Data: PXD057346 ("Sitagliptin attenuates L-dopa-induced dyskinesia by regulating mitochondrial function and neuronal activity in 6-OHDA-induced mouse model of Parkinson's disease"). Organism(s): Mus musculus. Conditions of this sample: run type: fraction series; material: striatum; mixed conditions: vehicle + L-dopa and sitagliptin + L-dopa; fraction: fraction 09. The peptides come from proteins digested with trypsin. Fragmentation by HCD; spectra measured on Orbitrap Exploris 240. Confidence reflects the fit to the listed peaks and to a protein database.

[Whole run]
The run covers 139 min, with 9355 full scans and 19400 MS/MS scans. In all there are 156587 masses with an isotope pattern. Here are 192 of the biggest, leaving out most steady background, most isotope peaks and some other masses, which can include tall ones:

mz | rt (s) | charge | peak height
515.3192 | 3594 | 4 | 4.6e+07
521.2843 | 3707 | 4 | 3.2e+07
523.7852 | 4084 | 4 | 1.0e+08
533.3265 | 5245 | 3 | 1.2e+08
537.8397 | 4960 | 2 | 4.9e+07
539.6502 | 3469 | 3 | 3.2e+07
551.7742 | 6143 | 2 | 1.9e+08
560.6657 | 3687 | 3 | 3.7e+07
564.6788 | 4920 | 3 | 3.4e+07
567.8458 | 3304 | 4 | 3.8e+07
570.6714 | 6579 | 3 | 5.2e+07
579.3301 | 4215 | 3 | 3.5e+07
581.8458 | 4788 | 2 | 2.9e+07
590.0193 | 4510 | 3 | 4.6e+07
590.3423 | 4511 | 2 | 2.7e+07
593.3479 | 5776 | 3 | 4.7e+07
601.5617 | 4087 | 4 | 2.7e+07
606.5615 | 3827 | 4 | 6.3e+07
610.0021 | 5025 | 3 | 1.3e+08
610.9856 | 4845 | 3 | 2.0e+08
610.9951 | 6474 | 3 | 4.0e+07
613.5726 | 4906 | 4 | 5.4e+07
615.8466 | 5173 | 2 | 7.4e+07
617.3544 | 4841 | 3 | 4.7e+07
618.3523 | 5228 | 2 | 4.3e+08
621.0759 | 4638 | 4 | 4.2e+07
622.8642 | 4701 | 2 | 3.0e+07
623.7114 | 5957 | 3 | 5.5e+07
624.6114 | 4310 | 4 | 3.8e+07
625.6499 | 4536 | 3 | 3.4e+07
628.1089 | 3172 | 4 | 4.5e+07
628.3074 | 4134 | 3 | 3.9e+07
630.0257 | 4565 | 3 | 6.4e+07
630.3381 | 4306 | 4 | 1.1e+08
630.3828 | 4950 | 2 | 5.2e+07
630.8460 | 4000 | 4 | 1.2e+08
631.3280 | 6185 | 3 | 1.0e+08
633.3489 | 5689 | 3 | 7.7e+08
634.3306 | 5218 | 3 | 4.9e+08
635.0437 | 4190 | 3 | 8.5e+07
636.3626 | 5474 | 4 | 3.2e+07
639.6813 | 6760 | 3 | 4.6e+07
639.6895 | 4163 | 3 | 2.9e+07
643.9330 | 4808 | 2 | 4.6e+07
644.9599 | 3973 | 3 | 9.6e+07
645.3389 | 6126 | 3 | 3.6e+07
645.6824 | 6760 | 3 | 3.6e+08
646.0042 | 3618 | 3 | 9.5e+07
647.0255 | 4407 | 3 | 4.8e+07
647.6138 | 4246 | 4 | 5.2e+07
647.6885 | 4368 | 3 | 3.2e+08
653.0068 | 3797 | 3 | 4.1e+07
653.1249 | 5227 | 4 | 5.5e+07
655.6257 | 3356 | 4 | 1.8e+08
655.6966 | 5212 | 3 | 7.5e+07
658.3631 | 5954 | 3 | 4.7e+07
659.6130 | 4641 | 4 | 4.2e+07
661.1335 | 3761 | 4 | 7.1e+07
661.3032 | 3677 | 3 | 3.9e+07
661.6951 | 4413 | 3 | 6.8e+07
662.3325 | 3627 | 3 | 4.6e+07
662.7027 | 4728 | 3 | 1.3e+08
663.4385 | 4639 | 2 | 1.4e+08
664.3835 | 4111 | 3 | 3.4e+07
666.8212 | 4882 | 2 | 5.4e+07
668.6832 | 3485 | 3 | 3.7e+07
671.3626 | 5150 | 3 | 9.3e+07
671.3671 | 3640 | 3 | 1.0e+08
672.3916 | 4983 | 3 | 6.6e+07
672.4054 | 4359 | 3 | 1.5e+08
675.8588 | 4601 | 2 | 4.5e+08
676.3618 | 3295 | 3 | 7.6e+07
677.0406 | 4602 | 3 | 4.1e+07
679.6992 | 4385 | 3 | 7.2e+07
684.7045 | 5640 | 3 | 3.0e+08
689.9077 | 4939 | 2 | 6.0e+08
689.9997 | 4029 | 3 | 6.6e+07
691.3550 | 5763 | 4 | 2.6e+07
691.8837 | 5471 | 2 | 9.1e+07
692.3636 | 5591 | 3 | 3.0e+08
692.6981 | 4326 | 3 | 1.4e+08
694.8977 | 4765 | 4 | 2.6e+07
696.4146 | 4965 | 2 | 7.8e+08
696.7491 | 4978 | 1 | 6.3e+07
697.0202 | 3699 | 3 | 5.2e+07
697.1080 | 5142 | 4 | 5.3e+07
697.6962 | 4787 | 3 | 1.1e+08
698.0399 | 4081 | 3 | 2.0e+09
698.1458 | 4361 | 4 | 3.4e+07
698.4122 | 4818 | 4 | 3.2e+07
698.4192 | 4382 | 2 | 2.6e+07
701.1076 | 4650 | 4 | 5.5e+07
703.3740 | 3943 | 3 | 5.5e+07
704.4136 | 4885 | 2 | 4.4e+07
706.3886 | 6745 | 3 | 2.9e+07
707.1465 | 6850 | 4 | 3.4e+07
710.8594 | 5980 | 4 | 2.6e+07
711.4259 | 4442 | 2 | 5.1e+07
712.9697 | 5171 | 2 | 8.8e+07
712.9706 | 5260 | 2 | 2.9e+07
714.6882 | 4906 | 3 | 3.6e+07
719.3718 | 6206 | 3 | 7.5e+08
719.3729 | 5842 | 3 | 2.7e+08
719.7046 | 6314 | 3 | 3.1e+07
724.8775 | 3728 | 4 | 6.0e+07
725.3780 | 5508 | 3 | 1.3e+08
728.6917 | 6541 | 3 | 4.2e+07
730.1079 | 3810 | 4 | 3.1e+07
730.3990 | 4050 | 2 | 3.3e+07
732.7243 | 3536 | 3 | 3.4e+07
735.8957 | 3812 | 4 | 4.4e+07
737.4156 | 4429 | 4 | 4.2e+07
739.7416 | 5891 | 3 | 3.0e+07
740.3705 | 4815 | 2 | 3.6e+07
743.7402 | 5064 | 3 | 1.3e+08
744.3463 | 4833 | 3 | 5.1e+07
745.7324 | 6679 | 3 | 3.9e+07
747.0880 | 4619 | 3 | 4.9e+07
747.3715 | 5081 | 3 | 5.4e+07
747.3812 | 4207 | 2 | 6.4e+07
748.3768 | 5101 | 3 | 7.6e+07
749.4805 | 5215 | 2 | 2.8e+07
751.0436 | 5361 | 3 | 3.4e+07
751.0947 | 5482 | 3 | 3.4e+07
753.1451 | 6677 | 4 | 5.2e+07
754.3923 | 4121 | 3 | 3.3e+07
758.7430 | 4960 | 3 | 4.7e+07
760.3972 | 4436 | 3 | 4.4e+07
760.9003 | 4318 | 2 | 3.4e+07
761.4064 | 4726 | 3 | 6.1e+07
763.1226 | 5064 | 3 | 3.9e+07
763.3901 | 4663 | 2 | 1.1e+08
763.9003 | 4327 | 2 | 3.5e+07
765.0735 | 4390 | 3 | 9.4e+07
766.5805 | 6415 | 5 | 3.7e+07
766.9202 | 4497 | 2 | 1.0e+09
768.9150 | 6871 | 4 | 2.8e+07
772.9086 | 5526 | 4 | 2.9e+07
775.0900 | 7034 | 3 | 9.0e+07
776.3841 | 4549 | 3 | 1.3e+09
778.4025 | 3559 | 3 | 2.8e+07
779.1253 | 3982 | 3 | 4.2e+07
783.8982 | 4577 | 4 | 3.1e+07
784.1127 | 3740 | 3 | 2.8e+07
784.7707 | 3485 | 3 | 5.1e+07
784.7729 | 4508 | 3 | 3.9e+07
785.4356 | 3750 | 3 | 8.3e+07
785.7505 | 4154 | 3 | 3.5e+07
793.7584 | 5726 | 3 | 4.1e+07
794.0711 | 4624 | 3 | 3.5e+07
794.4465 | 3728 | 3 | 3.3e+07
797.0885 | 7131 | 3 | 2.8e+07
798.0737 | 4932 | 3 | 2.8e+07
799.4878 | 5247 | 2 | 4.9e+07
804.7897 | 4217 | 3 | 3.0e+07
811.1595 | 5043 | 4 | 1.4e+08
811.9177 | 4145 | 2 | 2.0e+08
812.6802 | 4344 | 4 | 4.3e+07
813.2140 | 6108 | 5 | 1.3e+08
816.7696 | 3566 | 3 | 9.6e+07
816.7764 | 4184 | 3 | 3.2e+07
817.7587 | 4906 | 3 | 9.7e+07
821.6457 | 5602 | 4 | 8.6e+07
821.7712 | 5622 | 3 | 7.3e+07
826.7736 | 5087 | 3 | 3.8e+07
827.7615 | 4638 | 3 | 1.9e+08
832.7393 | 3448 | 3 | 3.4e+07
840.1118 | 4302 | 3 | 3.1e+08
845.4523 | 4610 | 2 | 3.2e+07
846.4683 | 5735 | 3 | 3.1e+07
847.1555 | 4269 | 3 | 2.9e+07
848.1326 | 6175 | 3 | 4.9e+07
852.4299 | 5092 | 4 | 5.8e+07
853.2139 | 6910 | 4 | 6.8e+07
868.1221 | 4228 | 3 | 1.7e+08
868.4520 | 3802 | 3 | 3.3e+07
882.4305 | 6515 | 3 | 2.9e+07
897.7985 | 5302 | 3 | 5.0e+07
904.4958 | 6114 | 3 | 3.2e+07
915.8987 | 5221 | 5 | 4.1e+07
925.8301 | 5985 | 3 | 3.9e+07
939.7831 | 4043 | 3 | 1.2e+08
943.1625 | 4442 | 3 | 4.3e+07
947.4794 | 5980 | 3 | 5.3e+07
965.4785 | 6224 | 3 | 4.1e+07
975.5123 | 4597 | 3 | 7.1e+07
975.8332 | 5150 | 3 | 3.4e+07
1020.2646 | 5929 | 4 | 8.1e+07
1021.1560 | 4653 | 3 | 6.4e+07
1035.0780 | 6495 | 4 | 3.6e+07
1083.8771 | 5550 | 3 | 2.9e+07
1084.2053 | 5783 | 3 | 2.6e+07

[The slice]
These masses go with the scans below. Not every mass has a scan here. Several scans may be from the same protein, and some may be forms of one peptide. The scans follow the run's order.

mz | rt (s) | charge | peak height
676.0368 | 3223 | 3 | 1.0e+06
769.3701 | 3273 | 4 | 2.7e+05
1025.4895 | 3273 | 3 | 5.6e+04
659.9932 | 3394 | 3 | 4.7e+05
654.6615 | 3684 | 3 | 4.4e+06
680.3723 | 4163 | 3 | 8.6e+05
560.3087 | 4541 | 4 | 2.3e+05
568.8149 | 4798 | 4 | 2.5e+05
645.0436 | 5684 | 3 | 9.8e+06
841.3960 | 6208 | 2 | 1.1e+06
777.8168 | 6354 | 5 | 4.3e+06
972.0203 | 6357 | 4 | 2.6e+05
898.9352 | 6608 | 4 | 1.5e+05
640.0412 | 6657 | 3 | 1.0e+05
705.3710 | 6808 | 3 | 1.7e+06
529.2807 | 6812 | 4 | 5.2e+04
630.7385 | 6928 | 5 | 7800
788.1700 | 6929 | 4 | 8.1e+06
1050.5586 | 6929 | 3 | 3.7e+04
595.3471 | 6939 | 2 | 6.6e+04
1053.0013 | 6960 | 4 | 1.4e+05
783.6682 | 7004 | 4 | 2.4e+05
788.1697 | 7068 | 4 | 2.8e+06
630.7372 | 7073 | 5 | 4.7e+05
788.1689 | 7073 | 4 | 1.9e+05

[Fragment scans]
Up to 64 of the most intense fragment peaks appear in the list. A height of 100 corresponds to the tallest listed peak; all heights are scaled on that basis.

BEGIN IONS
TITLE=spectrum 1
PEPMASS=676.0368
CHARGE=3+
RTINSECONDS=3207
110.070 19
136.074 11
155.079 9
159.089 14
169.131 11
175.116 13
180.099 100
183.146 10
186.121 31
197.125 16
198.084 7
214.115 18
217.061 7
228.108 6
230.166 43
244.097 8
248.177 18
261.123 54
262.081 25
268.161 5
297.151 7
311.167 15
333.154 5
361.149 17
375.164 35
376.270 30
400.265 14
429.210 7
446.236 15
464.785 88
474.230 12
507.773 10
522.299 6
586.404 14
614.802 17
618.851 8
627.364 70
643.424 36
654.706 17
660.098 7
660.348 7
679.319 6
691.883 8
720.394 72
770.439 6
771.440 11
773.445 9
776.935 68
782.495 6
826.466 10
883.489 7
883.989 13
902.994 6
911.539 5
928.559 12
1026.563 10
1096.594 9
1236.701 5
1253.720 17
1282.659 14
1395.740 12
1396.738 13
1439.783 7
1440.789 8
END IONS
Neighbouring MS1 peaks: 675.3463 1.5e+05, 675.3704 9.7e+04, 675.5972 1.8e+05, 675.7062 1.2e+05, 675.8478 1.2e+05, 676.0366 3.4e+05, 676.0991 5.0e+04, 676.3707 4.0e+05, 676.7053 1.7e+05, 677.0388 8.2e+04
Potential peptides:
1. IM[+15.9949]NVIGEPIDERGPIK[+229.1629]: 0.99
Identified fragments: y6++ at 464.785, y11++ at 720.394, y9++ at 627.364, y12++ at 776.935, b2 at 261.123, whole tag at 230.166, y4 at 643.424, b3 at 375.164, NV-CO internal at 186.121, y1 at 376.270, M[+15.9949]N internal at 262.081, NV internal at 214.115, M[+15.9949]NV internal at 361.149, y9 at 1253.720, p-CH4SO+++ at 654.706, b2-CH4SO at 197.125, a4 at 446.236, b3-CH4SO at 311.167, y5++ at 400.265, y3 at 586.404, y14++ 13C at 883.989, b4 at 474.230, y6 at 928.559, y13++ at 826.466, y7-NH3 at 1026.563, GP internal at 155.079, y9-NH3++ at 618.851, y11 13C at 1440.789, y10++ at 691.883, y11 at 1439.783, y14++ at 883.489, y5-NH3 at 782.495, y7++ at 522.299, y9-NH3 at 1236.701, GPI internal at 268.161, y6-NH3 at 911.539

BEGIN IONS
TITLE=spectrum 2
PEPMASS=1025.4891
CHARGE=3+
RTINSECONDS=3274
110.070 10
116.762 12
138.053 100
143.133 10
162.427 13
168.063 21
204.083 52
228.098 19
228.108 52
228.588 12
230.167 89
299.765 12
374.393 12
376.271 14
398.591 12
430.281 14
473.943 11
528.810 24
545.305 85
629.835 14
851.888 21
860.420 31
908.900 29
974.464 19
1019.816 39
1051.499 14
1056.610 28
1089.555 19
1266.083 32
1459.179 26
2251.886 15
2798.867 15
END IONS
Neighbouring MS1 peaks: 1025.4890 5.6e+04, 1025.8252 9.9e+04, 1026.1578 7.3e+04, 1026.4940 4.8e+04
Potential peptides:
1. [+229.1629]-SLDWENPTEREDDSDK[+229.1629]YC[+57.0215]K[+229.1629]: 0.90
Identified fragments: whole tag at 230.167, b3 at 545.305, p-NH3+++ at 1019.816, b5 at 860.420, b13++ at 908.900, y4 at 1056.610, y4++ at 528.810, b6 at 974.464, b2 at 430.281, y1 at 376.271, y6++ at 629.835

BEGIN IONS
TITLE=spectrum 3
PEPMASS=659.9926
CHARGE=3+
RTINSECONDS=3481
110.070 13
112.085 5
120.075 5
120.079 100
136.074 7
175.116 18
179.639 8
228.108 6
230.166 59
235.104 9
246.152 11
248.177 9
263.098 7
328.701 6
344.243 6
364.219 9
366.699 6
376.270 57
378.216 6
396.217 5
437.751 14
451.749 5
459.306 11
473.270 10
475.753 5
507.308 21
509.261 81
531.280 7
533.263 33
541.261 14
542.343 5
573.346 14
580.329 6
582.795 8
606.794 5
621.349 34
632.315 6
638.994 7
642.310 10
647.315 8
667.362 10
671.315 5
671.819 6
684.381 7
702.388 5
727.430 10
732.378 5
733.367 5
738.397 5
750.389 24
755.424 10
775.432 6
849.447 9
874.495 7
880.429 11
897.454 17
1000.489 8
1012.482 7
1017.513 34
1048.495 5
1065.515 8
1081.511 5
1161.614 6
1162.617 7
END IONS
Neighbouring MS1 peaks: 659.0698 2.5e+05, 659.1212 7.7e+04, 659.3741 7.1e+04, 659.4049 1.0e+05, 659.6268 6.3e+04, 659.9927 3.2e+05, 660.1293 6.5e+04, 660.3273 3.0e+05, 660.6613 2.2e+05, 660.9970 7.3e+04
Potential peptides:
1. [+229.1629]-RM[+15.9949]AGSAFDFENMK[+229.1629]: 0.99
Identified fragments: F immonium at 120.079, whole tag at 230.166, y1 at 376.270, b8-CH4SO at 1017.513, y3 at 621.349, y4 at 750.389, y2 at 507.308, y5 at 897.454, b8++ at 541.261, y5-NH3 at 880.429, b6-CH4SO at 755.424, y6 at 1012.482, y4-NH3 at 733.367, y8-H2O++ at 606.794, b8 at 1081.511, y4-H2O at 732.378, R-NH3 immonium at 112.085

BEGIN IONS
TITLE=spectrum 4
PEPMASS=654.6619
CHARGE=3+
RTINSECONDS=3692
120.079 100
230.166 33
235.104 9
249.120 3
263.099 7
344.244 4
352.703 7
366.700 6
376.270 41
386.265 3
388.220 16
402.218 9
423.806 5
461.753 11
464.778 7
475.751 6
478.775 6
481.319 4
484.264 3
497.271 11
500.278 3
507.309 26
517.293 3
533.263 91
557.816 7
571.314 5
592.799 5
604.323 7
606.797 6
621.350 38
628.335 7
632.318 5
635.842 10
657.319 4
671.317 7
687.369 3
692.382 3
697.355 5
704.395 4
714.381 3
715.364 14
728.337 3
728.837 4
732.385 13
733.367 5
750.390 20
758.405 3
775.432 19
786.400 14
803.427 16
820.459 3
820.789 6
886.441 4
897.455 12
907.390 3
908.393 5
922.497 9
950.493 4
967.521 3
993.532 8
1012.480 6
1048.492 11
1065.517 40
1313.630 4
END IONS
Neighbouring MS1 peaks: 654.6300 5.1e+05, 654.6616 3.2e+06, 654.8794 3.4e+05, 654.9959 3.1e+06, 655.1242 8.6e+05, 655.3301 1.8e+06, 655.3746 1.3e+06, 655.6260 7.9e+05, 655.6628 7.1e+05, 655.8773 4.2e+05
Compared with scan 3, the neutral mass is about 15.99 Da lighter. The peaks in common include scan 3's y1, y2, y3, y4, y5 and y6. Shifted by that mass, divided by the ion's charge: that scan's b8 to 1065.517, b8++ to 533.263.
Potential peptides:
1. [+229.1629]-RMAGSAFDFENMK[+229.1629]: 0.99
Identified fragments: F immonium at 120.079, b8++ at 533.263, y1 at 376.270, b8 at 1065.517, y3 at 621.350, whole tag at 230.166, y2 at 507.309, y4 at 750.390, a6 at 775.432, b6 at 803.427, b6-NH3 at 786.400, b5-NH3 at 715.364, y4-H2O at 732.385, y5 at 897.455, b8-NH3 at 1048.492, b6++ at 402.218, a7 at 922.497, FD-CO internal at 235.104, y3-NH3 at 604.323, b10++ at 671.317, b4-NH3 at 628.335, FD internal at 263.099, b7++ at 475.751, b9++ at 606.797, b5++ at 366.700, y6 at 1012.480, b3-NH3 at 571.314, y4-NH3 at 733.367, b7 at 950.493, b11++ 13C at 728.837, b5-H2O at 714.381, b1 at 386.265, b11++ at 728.337, b2-NH3 at 500.278

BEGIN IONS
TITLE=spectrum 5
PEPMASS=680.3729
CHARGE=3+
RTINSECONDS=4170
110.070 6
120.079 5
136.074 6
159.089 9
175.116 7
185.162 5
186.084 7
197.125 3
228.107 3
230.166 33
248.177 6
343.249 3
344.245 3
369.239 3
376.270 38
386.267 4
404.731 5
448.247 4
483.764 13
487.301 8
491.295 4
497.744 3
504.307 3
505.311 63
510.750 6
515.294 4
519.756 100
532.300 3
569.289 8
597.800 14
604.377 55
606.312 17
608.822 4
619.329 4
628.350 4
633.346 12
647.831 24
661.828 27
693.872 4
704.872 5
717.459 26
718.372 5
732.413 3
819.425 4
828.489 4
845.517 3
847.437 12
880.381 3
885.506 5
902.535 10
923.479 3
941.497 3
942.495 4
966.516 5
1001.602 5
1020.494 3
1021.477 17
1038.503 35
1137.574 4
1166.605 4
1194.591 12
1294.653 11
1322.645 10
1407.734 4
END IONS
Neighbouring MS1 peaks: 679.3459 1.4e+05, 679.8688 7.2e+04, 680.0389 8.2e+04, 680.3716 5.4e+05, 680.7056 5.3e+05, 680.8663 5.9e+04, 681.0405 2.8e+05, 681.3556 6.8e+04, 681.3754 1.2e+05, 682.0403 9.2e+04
Potential peptides:
1. [+229.1629]-RYTWSDVGQLVEK[+229.1629]: 0.99
Identified fragments: b6++ at 519.756, y2 at 505.311, y3 at 604.377, y1 at 376.270, b6 at 1038.503, whole tag at 230.166, b9++ at 661.828, y4 at 717.459, b6-NH3 at 1021.477, b8++ at 597.800, b3-NH3 at 633.346, b8 at 1194.591, a9 at 1294.653, y6 at 902.535, b9 at 1322.645, W immonium at 159.089, y2-H2O at 487.301, b7++ at 569.289, GQ internal at 186.084, Y immonium at 136.074, b6-H2O++ at 510.750, b10++ at 718.372, y7 at 1001.602, y6-NH3 at 885.506, b7 at 1137.574, b4-NH3 at 819.425, y5-NH3 at 828.489, a8 at 1166.605, b1 at 386.267, b2-NH3 at 532.300, y5 at 845.517, b5 at 923.479, b6-H2O at 1020.494

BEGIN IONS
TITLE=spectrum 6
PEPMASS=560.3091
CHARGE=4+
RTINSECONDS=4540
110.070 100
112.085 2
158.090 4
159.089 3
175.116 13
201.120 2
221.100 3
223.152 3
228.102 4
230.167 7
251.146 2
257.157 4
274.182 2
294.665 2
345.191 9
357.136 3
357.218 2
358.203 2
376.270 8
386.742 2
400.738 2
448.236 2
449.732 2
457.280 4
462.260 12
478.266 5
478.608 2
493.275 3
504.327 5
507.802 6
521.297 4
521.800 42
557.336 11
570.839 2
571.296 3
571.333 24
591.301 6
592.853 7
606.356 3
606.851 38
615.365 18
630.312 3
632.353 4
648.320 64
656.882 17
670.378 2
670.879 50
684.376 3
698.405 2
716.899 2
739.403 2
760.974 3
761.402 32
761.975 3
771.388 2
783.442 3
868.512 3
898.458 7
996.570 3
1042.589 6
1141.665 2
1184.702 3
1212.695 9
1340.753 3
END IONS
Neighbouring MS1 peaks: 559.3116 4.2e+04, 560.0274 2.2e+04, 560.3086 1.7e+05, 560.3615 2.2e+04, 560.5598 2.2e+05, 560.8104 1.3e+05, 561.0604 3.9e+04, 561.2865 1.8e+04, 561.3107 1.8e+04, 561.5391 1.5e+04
Potential peptides:
1. [+229.1629]-DSRLVLEVAQHLGESTVR: 0.99
Identified fragments: H immonium at 110.070, y6 at 648.320, b10++ at 670.879, b7++ at 521.800, b9++ at 606.851, y7 at 761.402, b8++ at 571.333, y1 at 175.116, y4 at 462.260, b9 at 1212.695, b1 at 345.191, y8 at 898.458, whole tag at 230.167, b7 at 1042.589, y5 at 591.301, b6++ at 457.280, y1-NH3 at 158.090, y2-NH3 at 257.157, b5-NH3 at 783.442, b11+++ at 493.275, b3-NH3 at 571.296, y6-H2O at 630.312, HL-CO internal at 223.152, b4-NH3 at 684.376, a9 at 1184.702, b10 at 1340.753, b8 at 1141.665, b5++ at 400.738, y3-H2O at 357.218, HL internal at 251.146, TV internal at 201.120, y2 at 274.182, y8++ at 449.732, R-NH3 immonium at 112.085, b3++ at 294.665, y3-NH3 at 358.203, b11++ at 739.403

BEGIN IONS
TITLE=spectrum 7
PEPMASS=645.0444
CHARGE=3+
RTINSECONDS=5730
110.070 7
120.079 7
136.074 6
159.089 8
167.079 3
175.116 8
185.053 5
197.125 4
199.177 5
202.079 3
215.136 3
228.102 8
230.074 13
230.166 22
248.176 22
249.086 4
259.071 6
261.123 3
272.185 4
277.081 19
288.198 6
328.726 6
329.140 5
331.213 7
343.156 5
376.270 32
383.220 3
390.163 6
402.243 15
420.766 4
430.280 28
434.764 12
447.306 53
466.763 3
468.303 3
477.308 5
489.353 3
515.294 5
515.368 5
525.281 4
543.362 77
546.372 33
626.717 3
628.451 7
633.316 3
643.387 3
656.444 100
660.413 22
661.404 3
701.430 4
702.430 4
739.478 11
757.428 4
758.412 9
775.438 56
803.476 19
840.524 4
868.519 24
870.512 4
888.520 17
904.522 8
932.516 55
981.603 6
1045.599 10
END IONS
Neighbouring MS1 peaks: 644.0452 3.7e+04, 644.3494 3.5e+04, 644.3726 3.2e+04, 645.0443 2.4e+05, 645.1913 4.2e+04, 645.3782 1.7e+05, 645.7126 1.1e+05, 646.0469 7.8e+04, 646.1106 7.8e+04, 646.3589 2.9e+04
Potential peptides:
1. [+229.1629]-TVLIM[+15.9949]ELIN[+0.9840]NVAK[+229.1629]: 0.95
Identified fragments: b4 at 656.444, b3 at 543.362, y5 at 775.438, b6 at 932.516, y2 at 447.306, y3 at 546.372, y1 at 376.270, b2 at 430.280, b6-CH4SO at 868.519, whole tag at 230.166, y4 at 660.413, b5 at 803.476, M[+15.9949]E internal at 277.081, y6 at 888.520, N[+0.9840]N internal at 230.074, b5-CH4SO at 739.478, b7 at 1045.599, y5-NH3 at 758.412, a6 at 904.522, b1 at 331.213, a4 at 628.451, IM[+15.9949]E internal at 390.163, M[+15.9949]E-H2O internal at 259.071, b7-CH4SO at 981.603, a3 at 515.368, N[+0.9840]NV internal at 329.140, IN[+0.9840]N internal at 343.156, M[+15.9949]E-CO internal at 249.086, y4-NH3 at 643.387, IM[+15.9949] internal at 261.123, N[+0.9840]N-CO internal at 202.079

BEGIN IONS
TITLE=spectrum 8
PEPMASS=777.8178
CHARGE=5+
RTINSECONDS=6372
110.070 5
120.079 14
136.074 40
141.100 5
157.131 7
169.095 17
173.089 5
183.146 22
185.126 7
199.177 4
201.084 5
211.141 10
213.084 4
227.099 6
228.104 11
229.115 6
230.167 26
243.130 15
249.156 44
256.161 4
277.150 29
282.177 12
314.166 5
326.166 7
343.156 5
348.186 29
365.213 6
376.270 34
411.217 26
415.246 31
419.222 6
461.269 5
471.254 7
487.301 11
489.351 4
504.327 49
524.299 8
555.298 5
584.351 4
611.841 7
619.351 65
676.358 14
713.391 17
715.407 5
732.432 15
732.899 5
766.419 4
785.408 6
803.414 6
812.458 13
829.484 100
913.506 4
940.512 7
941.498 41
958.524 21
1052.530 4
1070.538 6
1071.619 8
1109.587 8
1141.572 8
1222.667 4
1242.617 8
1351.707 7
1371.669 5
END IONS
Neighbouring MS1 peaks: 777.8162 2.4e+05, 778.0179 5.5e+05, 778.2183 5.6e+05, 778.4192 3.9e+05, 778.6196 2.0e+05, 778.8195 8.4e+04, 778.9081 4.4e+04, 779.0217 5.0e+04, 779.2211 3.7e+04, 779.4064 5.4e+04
Potential peptides:
1. YIAIASTTVETAEPEK[+229.1629]EVEPALELLEPIDQK[+229.1629]: 0.90
Identified fragments: y5 at 829.484, y3 at 619.351, y2 at 504.327, a2 at 249.156, y6-NH3 at 941.498, Y immonium at 136.074, y1 at 376.270, y5++ at 415.246, b2 at 277.150, b3 at 348.186, EPAL internal at 411.217, whole tag at 230.167, PI-CO internal at 183.146, y6 at 958.524, PA internal at 169.095, EPEK[+229.1629] internal at 713.391, LE internal at 243.130, y4 at 732.432, y5-NH3 at 812.458, PAL internal at 282.177, y2-NH3 at 487.301, PI internal at 211.141, PALEL internal at 524.299, IA internal at 185.126, y6-H2O at 940.512, VEP internal at 326.166, IA-CO internal at 157.131, y6-NH3++ at 471.254, EP internal at 227.099, VE internal at 229.115, b8-H2O at 803.414, PA-CO internal at 141.100, ALE internal at 314.166, TA internal at 173.089, y4-NH3 at 715.407, AE internal at 201.084, b4 at 461.269, PEK[+229.1629] internal at 584.351, AIA internal at 256.161

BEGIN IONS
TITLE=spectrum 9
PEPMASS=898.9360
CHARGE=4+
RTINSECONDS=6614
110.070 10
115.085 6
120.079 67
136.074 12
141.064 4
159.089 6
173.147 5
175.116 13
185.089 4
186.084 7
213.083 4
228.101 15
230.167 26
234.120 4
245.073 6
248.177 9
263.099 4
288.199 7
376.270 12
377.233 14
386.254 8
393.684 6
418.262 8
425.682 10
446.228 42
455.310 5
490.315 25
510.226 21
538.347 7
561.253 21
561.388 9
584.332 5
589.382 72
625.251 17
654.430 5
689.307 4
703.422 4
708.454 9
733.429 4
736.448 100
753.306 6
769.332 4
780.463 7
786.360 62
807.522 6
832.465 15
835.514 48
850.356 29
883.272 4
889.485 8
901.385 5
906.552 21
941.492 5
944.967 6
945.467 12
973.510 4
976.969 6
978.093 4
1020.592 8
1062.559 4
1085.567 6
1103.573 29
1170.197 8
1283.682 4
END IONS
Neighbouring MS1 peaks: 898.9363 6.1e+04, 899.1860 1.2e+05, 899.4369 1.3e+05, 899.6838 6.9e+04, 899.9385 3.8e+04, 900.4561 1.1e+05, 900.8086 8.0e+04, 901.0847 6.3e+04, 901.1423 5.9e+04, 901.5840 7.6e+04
Potential peptides:
1. [+229.1629]-FLVFVANFDENDPK[+229.1629]TFEGVDPQN[+0.9840]TSM[+15.9949]R: 0.98
Identified fragments: b4 at 736.448, b3 at 589.382, F immonium at 120.079, y7-CH4SO at 786.360, b5 at 835.514, y4-CH4SO at 446.228, y7 at 850.356, whole tag at 230.167, b2 at 490.315, y5-CH4SO at 561.253, b6 at 906.552, y4 at 510.226, y5 at 625.251, PK[+229.1629]TFE internal at 832.465, b1 at 377.233, y1 at 175.116, y15-CH4SO++ 13C at 945.467, y7++ at 425.682, a3 at 561.388, a4 at 708.454, b7 at 1020.592, PK[+229.1629]TFEG internal at 889.485, AN internal at 186.084, y15-CH4SO++ at 944.967, a5 at 807.522, DE internal at 245.073, y7-CH4SO++ at 393.684, y15++ at 976.969, y6 at 753.306, y8-CH4SO at 901.385, PK[+229.1629] internal at 455.310, DP-CO internal at 185.089, PK[+229.1629]TF internal at 703.422, y6-CH4SO at 689.307, FD internal at 263.099, DP internal at 213.083

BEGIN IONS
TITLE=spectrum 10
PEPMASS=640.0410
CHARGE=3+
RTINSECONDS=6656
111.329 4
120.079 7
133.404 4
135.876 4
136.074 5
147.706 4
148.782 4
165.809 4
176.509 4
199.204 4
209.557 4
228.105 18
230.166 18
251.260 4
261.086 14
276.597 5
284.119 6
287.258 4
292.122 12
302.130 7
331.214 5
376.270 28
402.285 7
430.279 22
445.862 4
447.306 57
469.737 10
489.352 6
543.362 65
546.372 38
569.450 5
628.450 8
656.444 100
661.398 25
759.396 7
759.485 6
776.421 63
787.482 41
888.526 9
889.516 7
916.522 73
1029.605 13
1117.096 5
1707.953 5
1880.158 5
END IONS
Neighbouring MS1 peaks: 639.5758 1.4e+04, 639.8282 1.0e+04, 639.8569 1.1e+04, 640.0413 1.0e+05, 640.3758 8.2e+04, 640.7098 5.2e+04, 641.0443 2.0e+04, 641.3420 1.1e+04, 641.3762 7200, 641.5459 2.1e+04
Relative to scan 7, the neutral mass is about 15.01 Da lighter. Shared peaks include scan 7's b1, b2, b3, b4, y1, y2 and y3.
Potential peptides:
1. [+229.1629]-TVLIMELIN[+0.9840]N[+0.9840]VAK[+229.1629]: 0.99
Identified fragments: b4 at 656.444, b6 at 916.522, b3 at 543.362, y5 at 776.421, y2 at 447.306, b5 at 787.482, y3 at 546.372, y1 at 376.270, y4 at 661.398, b2 at 430.279, whole tag at 230.166, ME internal at 261.086, b7 at 1029.605, a6 at 888.526, a4 at 628.450, y5-NH3 at 759.396, a2 at 402.285, a5 at 759.485, b1 at 331.214

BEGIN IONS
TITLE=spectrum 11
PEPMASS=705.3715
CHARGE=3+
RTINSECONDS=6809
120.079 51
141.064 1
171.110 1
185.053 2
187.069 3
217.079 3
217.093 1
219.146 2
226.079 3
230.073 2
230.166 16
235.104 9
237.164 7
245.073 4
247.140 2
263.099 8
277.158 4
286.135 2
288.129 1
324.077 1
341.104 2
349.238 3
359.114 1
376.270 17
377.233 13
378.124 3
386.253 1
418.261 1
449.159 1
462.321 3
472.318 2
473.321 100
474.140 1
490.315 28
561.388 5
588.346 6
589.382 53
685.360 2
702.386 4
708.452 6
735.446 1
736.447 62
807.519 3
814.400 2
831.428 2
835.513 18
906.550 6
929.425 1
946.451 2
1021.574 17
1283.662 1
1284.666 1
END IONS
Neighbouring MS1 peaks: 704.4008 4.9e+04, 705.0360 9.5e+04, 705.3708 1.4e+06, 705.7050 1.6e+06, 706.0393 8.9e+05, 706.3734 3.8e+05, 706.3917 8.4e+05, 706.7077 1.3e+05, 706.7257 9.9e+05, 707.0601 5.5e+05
Relative to scan 9, this peptide measures about 1478.62 Da lighter. The peaks in common include scan 9's b1, b2, b3, b4, b5 and b6.
Potential peptides:
1. [+229.1629]-FLVFVAN[+0.9840]FDENDPK[+229.1629]: 0.99
Identified fragments: y2 at 473.321, b4 at 736.447, b3 at 589.382, F immonium at 120.079, b2 at 490.315, b5 at 835.513, y1 at 376.270, b7 at 1021.574, whole tag at 230.166, b1 at 377.233, N[+0.9840]F-CO internal at 235.104, N[+0.9840]F internal at 263.099, y2++ at 237.164, y3 at 588.346, a4 at 708.452, b6 at 906.550, a3 at 561.388, DE internal at 245.073, y4 at 702.386, a5 at 807.519, a2 at 462.321, a1 at 349.238, DE-CO internal at 217.079, AN[+0.9840] internal at 187.069, N[+0.9840]FD internal at 378.124, VF-CO internal at 219.146, y5 at 831.428, VAN[+0.9840] internal at 286.135, y5-NH3 at 814.400, VF internal at 247.140, y6 at 946.451, y4-NH3 at 685.360, ND internal at 230.073, DEN-H2O internal at 341.104, VA internal at 171.110, DEN internal at 359.114, AN[+0.9840]FD internal at 449.159, y6-NH3 at 929.425, b9 at 1283.662, b9 13C at 1284.666, DEND internal at 474.140

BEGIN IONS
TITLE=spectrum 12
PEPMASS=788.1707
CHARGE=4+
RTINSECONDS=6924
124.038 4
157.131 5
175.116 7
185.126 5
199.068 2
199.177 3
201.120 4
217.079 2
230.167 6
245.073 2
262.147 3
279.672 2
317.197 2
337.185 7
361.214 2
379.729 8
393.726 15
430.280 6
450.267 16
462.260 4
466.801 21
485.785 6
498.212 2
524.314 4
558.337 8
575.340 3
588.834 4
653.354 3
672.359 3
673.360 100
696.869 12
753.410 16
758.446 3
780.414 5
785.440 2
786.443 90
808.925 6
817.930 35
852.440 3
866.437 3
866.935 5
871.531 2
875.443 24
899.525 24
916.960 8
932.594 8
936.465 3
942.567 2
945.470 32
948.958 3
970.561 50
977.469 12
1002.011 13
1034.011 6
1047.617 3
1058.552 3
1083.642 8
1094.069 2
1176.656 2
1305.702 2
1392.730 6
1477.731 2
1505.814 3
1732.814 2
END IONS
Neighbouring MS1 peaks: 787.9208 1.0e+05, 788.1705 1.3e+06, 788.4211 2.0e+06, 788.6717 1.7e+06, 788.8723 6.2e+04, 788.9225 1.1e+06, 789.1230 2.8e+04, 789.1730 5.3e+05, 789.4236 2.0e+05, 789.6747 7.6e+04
Potential peptides:
1. [+229.1629]-SLQDIIAILGM[+15.9949]DELSEEDK[+229.1629]LTVSR: 0.99
Identified fragments: b4 at 673.360, b5 at 786.443, b7 at 970.561, y12++ at 817.930, y15-CH4SO++ at 945.470, y13++ at 875.443, b6 at 899.525, y6++ at 466.801, y11++ at 753.410, y16-CH4SO++ at 1002.011, y15++ at 977.469, y10++ at 696.869, b3 at 558.337, b8 at 1083.642, y6 at 932.594, y14-CH4SO++ at 916.960, y1 at 175.116, y12-H2O++ at 808.925, b2 at 430.280, whole tag at 230.167, y10 at 1392.730, y16++ at 1034.011, IA-CO internal at 157.131, y13-NH3++ at 866.935, IA internal at 185.126, y7++ at 524.314, y8++ at 588.834, y4 at 462.260, LS internal at 201.120, y9++ at 653.354, a5 at 758.446, y2 at 262.147, y11 at 1505.814, y5 at 575.340, y14++ at 948.958, y13-H2O++ at 866.437, y7 at 1047.617, SE internal at 217.079, a7 at 942.567, y3 at 361.214, y9 at 1305.702, b1 at 317.197, SE-H2O internal at 199.068, DE internal at 245.073, a6 at 871.531, y8 at 1176.656

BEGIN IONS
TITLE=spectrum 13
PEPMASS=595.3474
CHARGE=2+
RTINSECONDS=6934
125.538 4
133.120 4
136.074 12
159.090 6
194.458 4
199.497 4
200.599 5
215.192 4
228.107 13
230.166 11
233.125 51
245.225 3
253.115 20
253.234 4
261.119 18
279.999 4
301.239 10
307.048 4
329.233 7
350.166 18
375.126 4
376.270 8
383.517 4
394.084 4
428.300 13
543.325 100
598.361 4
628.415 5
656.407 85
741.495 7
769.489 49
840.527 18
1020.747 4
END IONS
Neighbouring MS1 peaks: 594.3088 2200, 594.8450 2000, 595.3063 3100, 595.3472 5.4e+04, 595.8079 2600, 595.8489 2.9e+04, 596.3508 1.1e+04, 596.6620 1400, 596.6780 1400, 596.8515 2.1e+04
Potential peptides:
1. [+229.1629]-VVDLLAPYA: 0.99
Identified fragments: b3 at 543.325, b4 at 656.407, PY-CO internal at 233.125, b5 at 769.489, y2 at 253.115, y3 at 350.166, b6 at 840.527, PY internal at 261.119, b2 at 428.300, Y immonium at 136.074, whole tag at 230.166, a1 at 301.239, a5 at 741.495, b1 at 329.233, a4 at 628.415

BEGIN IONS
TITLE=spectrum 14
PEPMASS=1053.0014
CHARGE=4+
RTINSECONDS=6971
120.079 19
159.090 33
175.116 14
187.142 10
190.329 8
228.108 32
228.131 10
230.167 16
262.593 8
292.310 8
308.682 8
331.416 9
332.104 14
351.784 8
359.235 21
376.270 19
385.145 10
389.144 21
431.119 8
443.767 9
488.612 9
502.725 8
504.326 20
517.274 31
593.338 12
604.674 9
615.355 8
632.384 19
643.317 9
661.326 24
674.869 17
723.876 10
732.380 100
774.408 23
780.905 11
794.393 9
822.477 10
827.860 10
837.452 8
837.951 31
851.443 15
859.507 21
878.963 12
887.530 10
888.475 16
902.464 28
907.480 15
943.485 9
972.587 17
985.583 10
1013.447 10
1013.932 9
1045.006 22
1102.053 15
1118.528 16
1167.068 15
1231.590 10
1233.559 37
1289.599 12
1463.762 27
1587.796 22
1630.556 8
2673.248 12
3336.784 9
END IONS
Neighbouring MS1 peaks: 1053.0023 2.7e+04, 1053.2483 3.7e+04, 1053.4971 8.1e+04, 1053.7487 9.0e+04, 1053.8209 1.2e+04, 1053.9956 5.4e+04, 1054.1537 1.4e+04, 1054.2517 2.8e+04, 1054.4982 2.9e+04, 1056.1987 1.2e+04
Potential peptides:
1. [+229.1629]-ATDGSLQSEDWTLNMEIC[+57.0215]DIINETEEGPK[+229.1629]DAIR: 0.90
Identified fragments: b10 at 1233.559, W immonium at 159.090, b3 at 517.274, b7 at 902.464, b5 at 661.326, b6 at 774.408, y12 at 1587.796, y16++ at 1045.006, y3 at 359.235, IC[+57.0215]D internal at 389.144, b9 at 1118.528, whole tag at 230.167, y14++ at 907.480, SED internal at 332.104, y1 at 175.116, y7 at 985.583, y19++ at 1231.590, b5-H2O at 643.317, y12++ at 794.393

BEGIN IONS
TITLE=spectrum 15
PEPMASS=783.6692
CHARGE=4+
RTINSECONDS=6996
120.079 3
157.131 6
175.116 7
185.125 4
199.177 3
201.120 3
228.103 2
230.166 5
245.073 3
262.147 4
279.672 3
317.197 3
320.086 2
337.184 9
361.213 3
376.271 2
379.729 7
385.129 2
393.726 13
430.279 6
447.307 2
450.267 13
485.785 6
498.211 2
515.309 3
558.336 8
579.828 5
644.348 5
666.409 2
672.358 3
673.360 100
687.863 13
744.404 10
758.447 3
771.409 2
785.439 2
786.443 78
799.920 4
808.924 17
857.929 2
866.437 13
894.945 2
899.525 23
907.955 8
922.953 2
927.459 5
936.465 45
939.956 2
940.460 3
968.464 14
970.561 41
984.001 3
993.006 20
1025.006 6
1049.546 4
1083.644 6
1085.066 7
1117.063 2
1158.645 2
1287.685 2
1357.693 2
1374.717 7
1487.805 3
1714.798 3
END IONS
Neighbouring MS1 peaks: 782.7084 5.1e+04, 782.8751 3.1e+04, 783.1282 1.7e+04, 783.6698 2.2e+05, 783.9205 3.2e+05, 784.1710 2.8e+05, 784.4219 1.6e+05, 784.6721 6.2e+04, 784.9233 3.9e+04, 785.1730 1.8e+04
Relative to scan 12, the neutral mass is about 18.01 Da lighter. Shared peaks include scan 12's b4, b5, b6, b7, b8, y1, y2 and y3. Shifted by that mass, divided by the ion's charge: scan 12's y7++ to 515.309, y8 to 1158.645, y8++ to 579.828, y9 to 1287.685, y9++ to 644.348.
Potential peptides:
1. [+229.1629]-SLQDIIAILGM[+15.9949]DELSEEDK[+229.1629]LT[-18.0106]VSR: 0.50
2. [+229.1629]-SLQDIIAILGM[+15.9949]DELSEED[-18.0106]K[+229.1629]LTVSR: 0.35
Positional isomers that this scan does not fully resolve.
Identified fragments for the first candidate: b4 at 673.360, b5 at 786.443, y15-CH4SO++ at 936.465, b7 at 970.561, b6 at 899.525, y16-CH4SO++ at 993.006, y12++ at 808.924, y15++ at 968.464, y10++ at 687.863, y13++ at 866.437, y11++ at 744.404, y14-CH4SO++ at 907.955, b3 at 558.336, y1 at 175.116, y10 at 1374.717, y18-CH4SO++ at 1085.066, y16++ at 1025.006, b8 at 1083.644, IA-CO internal at 157.131, b2 at 430.279, y8++ at 579.828, y9++ at 644.348, whole tag at 230.166, IA internal at 185.125, y2 at 262.147, y12-H2O++ at 799.920, y14++ 13C at 940.460, b1 at 317.197, DE internal at 245.073, a5 at 758.447, y3 at 361.213, LS internal at 201.120, y7++ at 515.309, y11 at 1487.805, y13-NH3++ at 857.929, GM[+15.9949]D internal at 320.086, y8 at 1158.645, y14++ at 939.956, y18++ at 1117.063, y10-NH3 at 1357.693, y9 at 1287.685

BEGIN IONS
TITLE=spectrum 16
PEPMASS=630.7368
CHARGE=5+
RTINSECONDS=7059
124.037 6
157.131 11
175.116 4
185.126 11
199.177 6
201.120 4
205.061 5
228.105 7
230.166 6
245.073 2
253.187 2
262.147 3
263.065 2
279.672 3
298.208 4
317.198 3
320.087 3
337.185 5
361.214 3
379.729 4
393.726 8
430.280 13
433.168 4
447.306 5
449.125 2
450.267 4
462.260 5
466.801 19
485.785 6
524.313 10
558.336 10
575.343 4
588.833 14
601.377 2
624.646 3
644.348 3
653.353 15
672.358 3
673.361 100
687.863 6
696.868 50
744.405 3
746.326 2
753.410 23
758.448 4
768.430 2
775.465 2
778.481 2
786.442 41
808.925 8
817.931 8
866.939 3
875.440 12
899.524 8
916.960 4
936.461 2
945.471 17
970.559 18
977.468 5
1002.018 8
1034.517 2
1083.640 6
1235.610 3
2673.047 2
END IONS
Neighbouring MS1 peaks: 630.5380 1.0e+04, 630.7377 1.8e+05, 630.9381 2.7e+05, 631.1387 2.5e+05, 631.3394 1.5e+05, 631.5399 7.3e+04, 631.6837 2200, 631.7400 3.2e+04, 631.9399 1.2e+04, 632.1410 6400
The same neutral mass as scan 12, in a different charge state, but 2 min later. Shared peaks include that scan's y7++, y8++, y9++, y10++, y11++, y12++, y13++ and y15++.
Potential peptides:
1. [+229.1629]-SLQDIIAILGM[+15.9949]DELSEEDK[+229.1629]LTVSR: 0.99
Identified fragments: b4 at 673.361, y10++ at 696.868, b5 at 786.442, y11++ at 753.410, y6++ at 466.801, b7 at 970.559, y15-CH4SO++ at 945.471, y9++ at 653.353, y8++ at 588.833, b2 at 430.280, y13++ at 875.440, IA internal at 185.126, IA-CO internal at 157.131, y7++ at 524.313, b3 at 558.336, b6 at 899.524, y12-H2O++ at 808.925, y12++ at 817.931, whole tag at 230.166, b8 at 1083.640, y10-H2O++ at 687.863, y4 at 462.260, GM[+15.9949] internal at 205.061, y15++ at 977.468, LS internal at 201.120, IIA internal at 298.208, y1 at 175.116, LGM[+15.9949]D internal at 433.168, y5 at 575.343, a5 at 758.448, GM[+15.9949]D internal at 320.087, b1 at 317.198, y11-H2O++ at 744.405, y9-H2O++ at 644.348, y3 at 361.214, y2 at 262.147, GM[+15.9949]DE internal at 449.125, M[+15.9949]D internal at 263.065, DE internal at 245.073, b5-H2O at 768.430

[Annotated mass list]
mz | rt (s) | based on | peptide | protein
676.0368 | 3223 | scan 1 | IM[+15.9949]NVIGEPIDERGPIK[+229.1629] | Atp5f1b
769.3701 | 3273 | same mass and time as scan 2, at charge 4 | [+229.1629]-SLDWENPTEREDDSDK[+229.1629]YC[+57.0215]K[+229.1629] | Agl
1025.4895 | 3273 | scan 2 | [+229.1629]-SLDWENPTEREDDSDK[+229.1629]YC[+57.0215]K[+229.1629] | Agl
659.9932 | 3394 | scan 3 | [+229.1629]-RM[+15.9949]AGSAFDFENMK[+229.1629] | Gdi1
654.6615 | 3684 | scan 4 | [+229.1629]-RMAGSAFDFENMK[+229.1629] | Gdi1
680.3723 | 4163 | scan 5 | [+229.1629]-RYTWSDVGQLVEK[+229.1629] | Agl
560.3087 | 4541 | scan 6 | [+229.1629]-DSRLVLEVAQHLGESTVR | Atp5f1b
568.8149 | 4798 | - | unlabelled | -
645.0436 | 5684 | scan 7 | [+229.1629]-TVLIM[+15.9949]ELIN[+0.9840]NVAK[+229.1629] | Atp5f1b
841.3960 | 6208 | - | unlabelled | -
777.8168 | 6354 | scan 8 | YIAIASTTVETAEPEK[+229.1629]EVEPALELLEPIDQK[+229.1629] | Gdi1
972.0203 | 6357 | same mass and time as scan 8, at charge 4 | YIAIASTTVETAEPEK[+229.1629]EVEPALELLEPIDQK[+229.1629] | Gdi1
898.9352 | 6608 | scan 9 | [+229.1629]-FLVFVANFDENDPK[+229.1629]TFEGVDPQN[+0.9840]TSM[+15.9949]R | Gdi1
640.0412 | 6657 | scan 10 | [+229.1629]-TVLIMELIN[+0.9840]N[+0.9840]VAK[+229.1629] | Atp5f1b
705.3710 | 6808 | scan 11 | [+229.1629]-FLVFVAN[+0.9840]FDENDPK[+229.1629] | Gdi1
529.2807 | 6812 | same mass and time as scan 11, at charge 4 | [+229.1629]-FLVFVAN[+0.9840]FDENDPK[+229.1629] | Gdi1
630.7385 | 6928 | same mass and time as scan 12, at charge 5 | [+229.1629]-SLQDIIAILGM[+15.9949]DELSEEDK[+229.1629]LTVSR | Atp5f1b
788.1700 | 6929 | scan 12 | [+229.1629]-SLQDIIAILGM[+15.9949]DELSEEDK[+229.1629]LTVSR | Atp5f1b
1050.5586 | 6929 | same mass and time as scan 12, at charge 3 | [+229.1629]-SLQDIIAILGM[+15.9949]DELSEEDK[+229.1629]LTVSR | Atp5f1b
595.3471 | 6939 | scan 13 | [+229.1629]-VVDLLAPYA | Atp5f1b
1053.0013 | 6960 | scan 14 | [+229.1629]-ATDGSLQSEDWTLNMEIC[+57.0215]DIINETEEGPK[+229.1629]DAIR | Tom1l2
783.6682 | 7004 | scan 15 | [+229.1629]-SLQDIIAILGM[+15.9949]DELSEEDK[+229.1629]LT[-18.0106]VSR (site uncertain) | Atp5f1b
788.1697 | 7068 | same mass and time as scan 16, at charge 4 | [+229.1629]-SLQDIIAILGM[+15.9949]DELSEEDK[+229.1629]LTVSR | Atp5f1b
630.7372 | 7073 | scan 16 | [+229.1629]-SLQDIIAILGM[+15.9949]DELSEEDK[+229.1629]LTVSR | Atp5f1b
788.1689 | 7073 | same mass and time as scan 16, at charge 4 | [+229.1629]-SLQDIIAILGM[+15.9949]DELSEEDK[+229.1629]LTVSR | Atp5f1b

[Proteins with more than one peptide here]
- Scans 1, 6, 7, 10, 12, 13, 15 and 16: 5 peptides of ATP synthase F(1) complex catalytic subunit beta, mitochondrial (Atp5f1b, P56480). These scans cover residues 92-109, 144-159, 189-197, 213-225 and 433-456 of its 529 residues.
- Scans 2 and 5: 2 peptides of Glycogen debranching enzyme (Agl, F8VPN4). These scans cover residues 64-82 and 191-203 of its 1532 residues.
- Scans 3, 4, 8, 9 and 11: 4 peptides of Rab GDP dissociation inhibitor alpha (Gdi1, P50396). These scans cover residues 143-169, 349-379 and 423-435 of its 447 residues.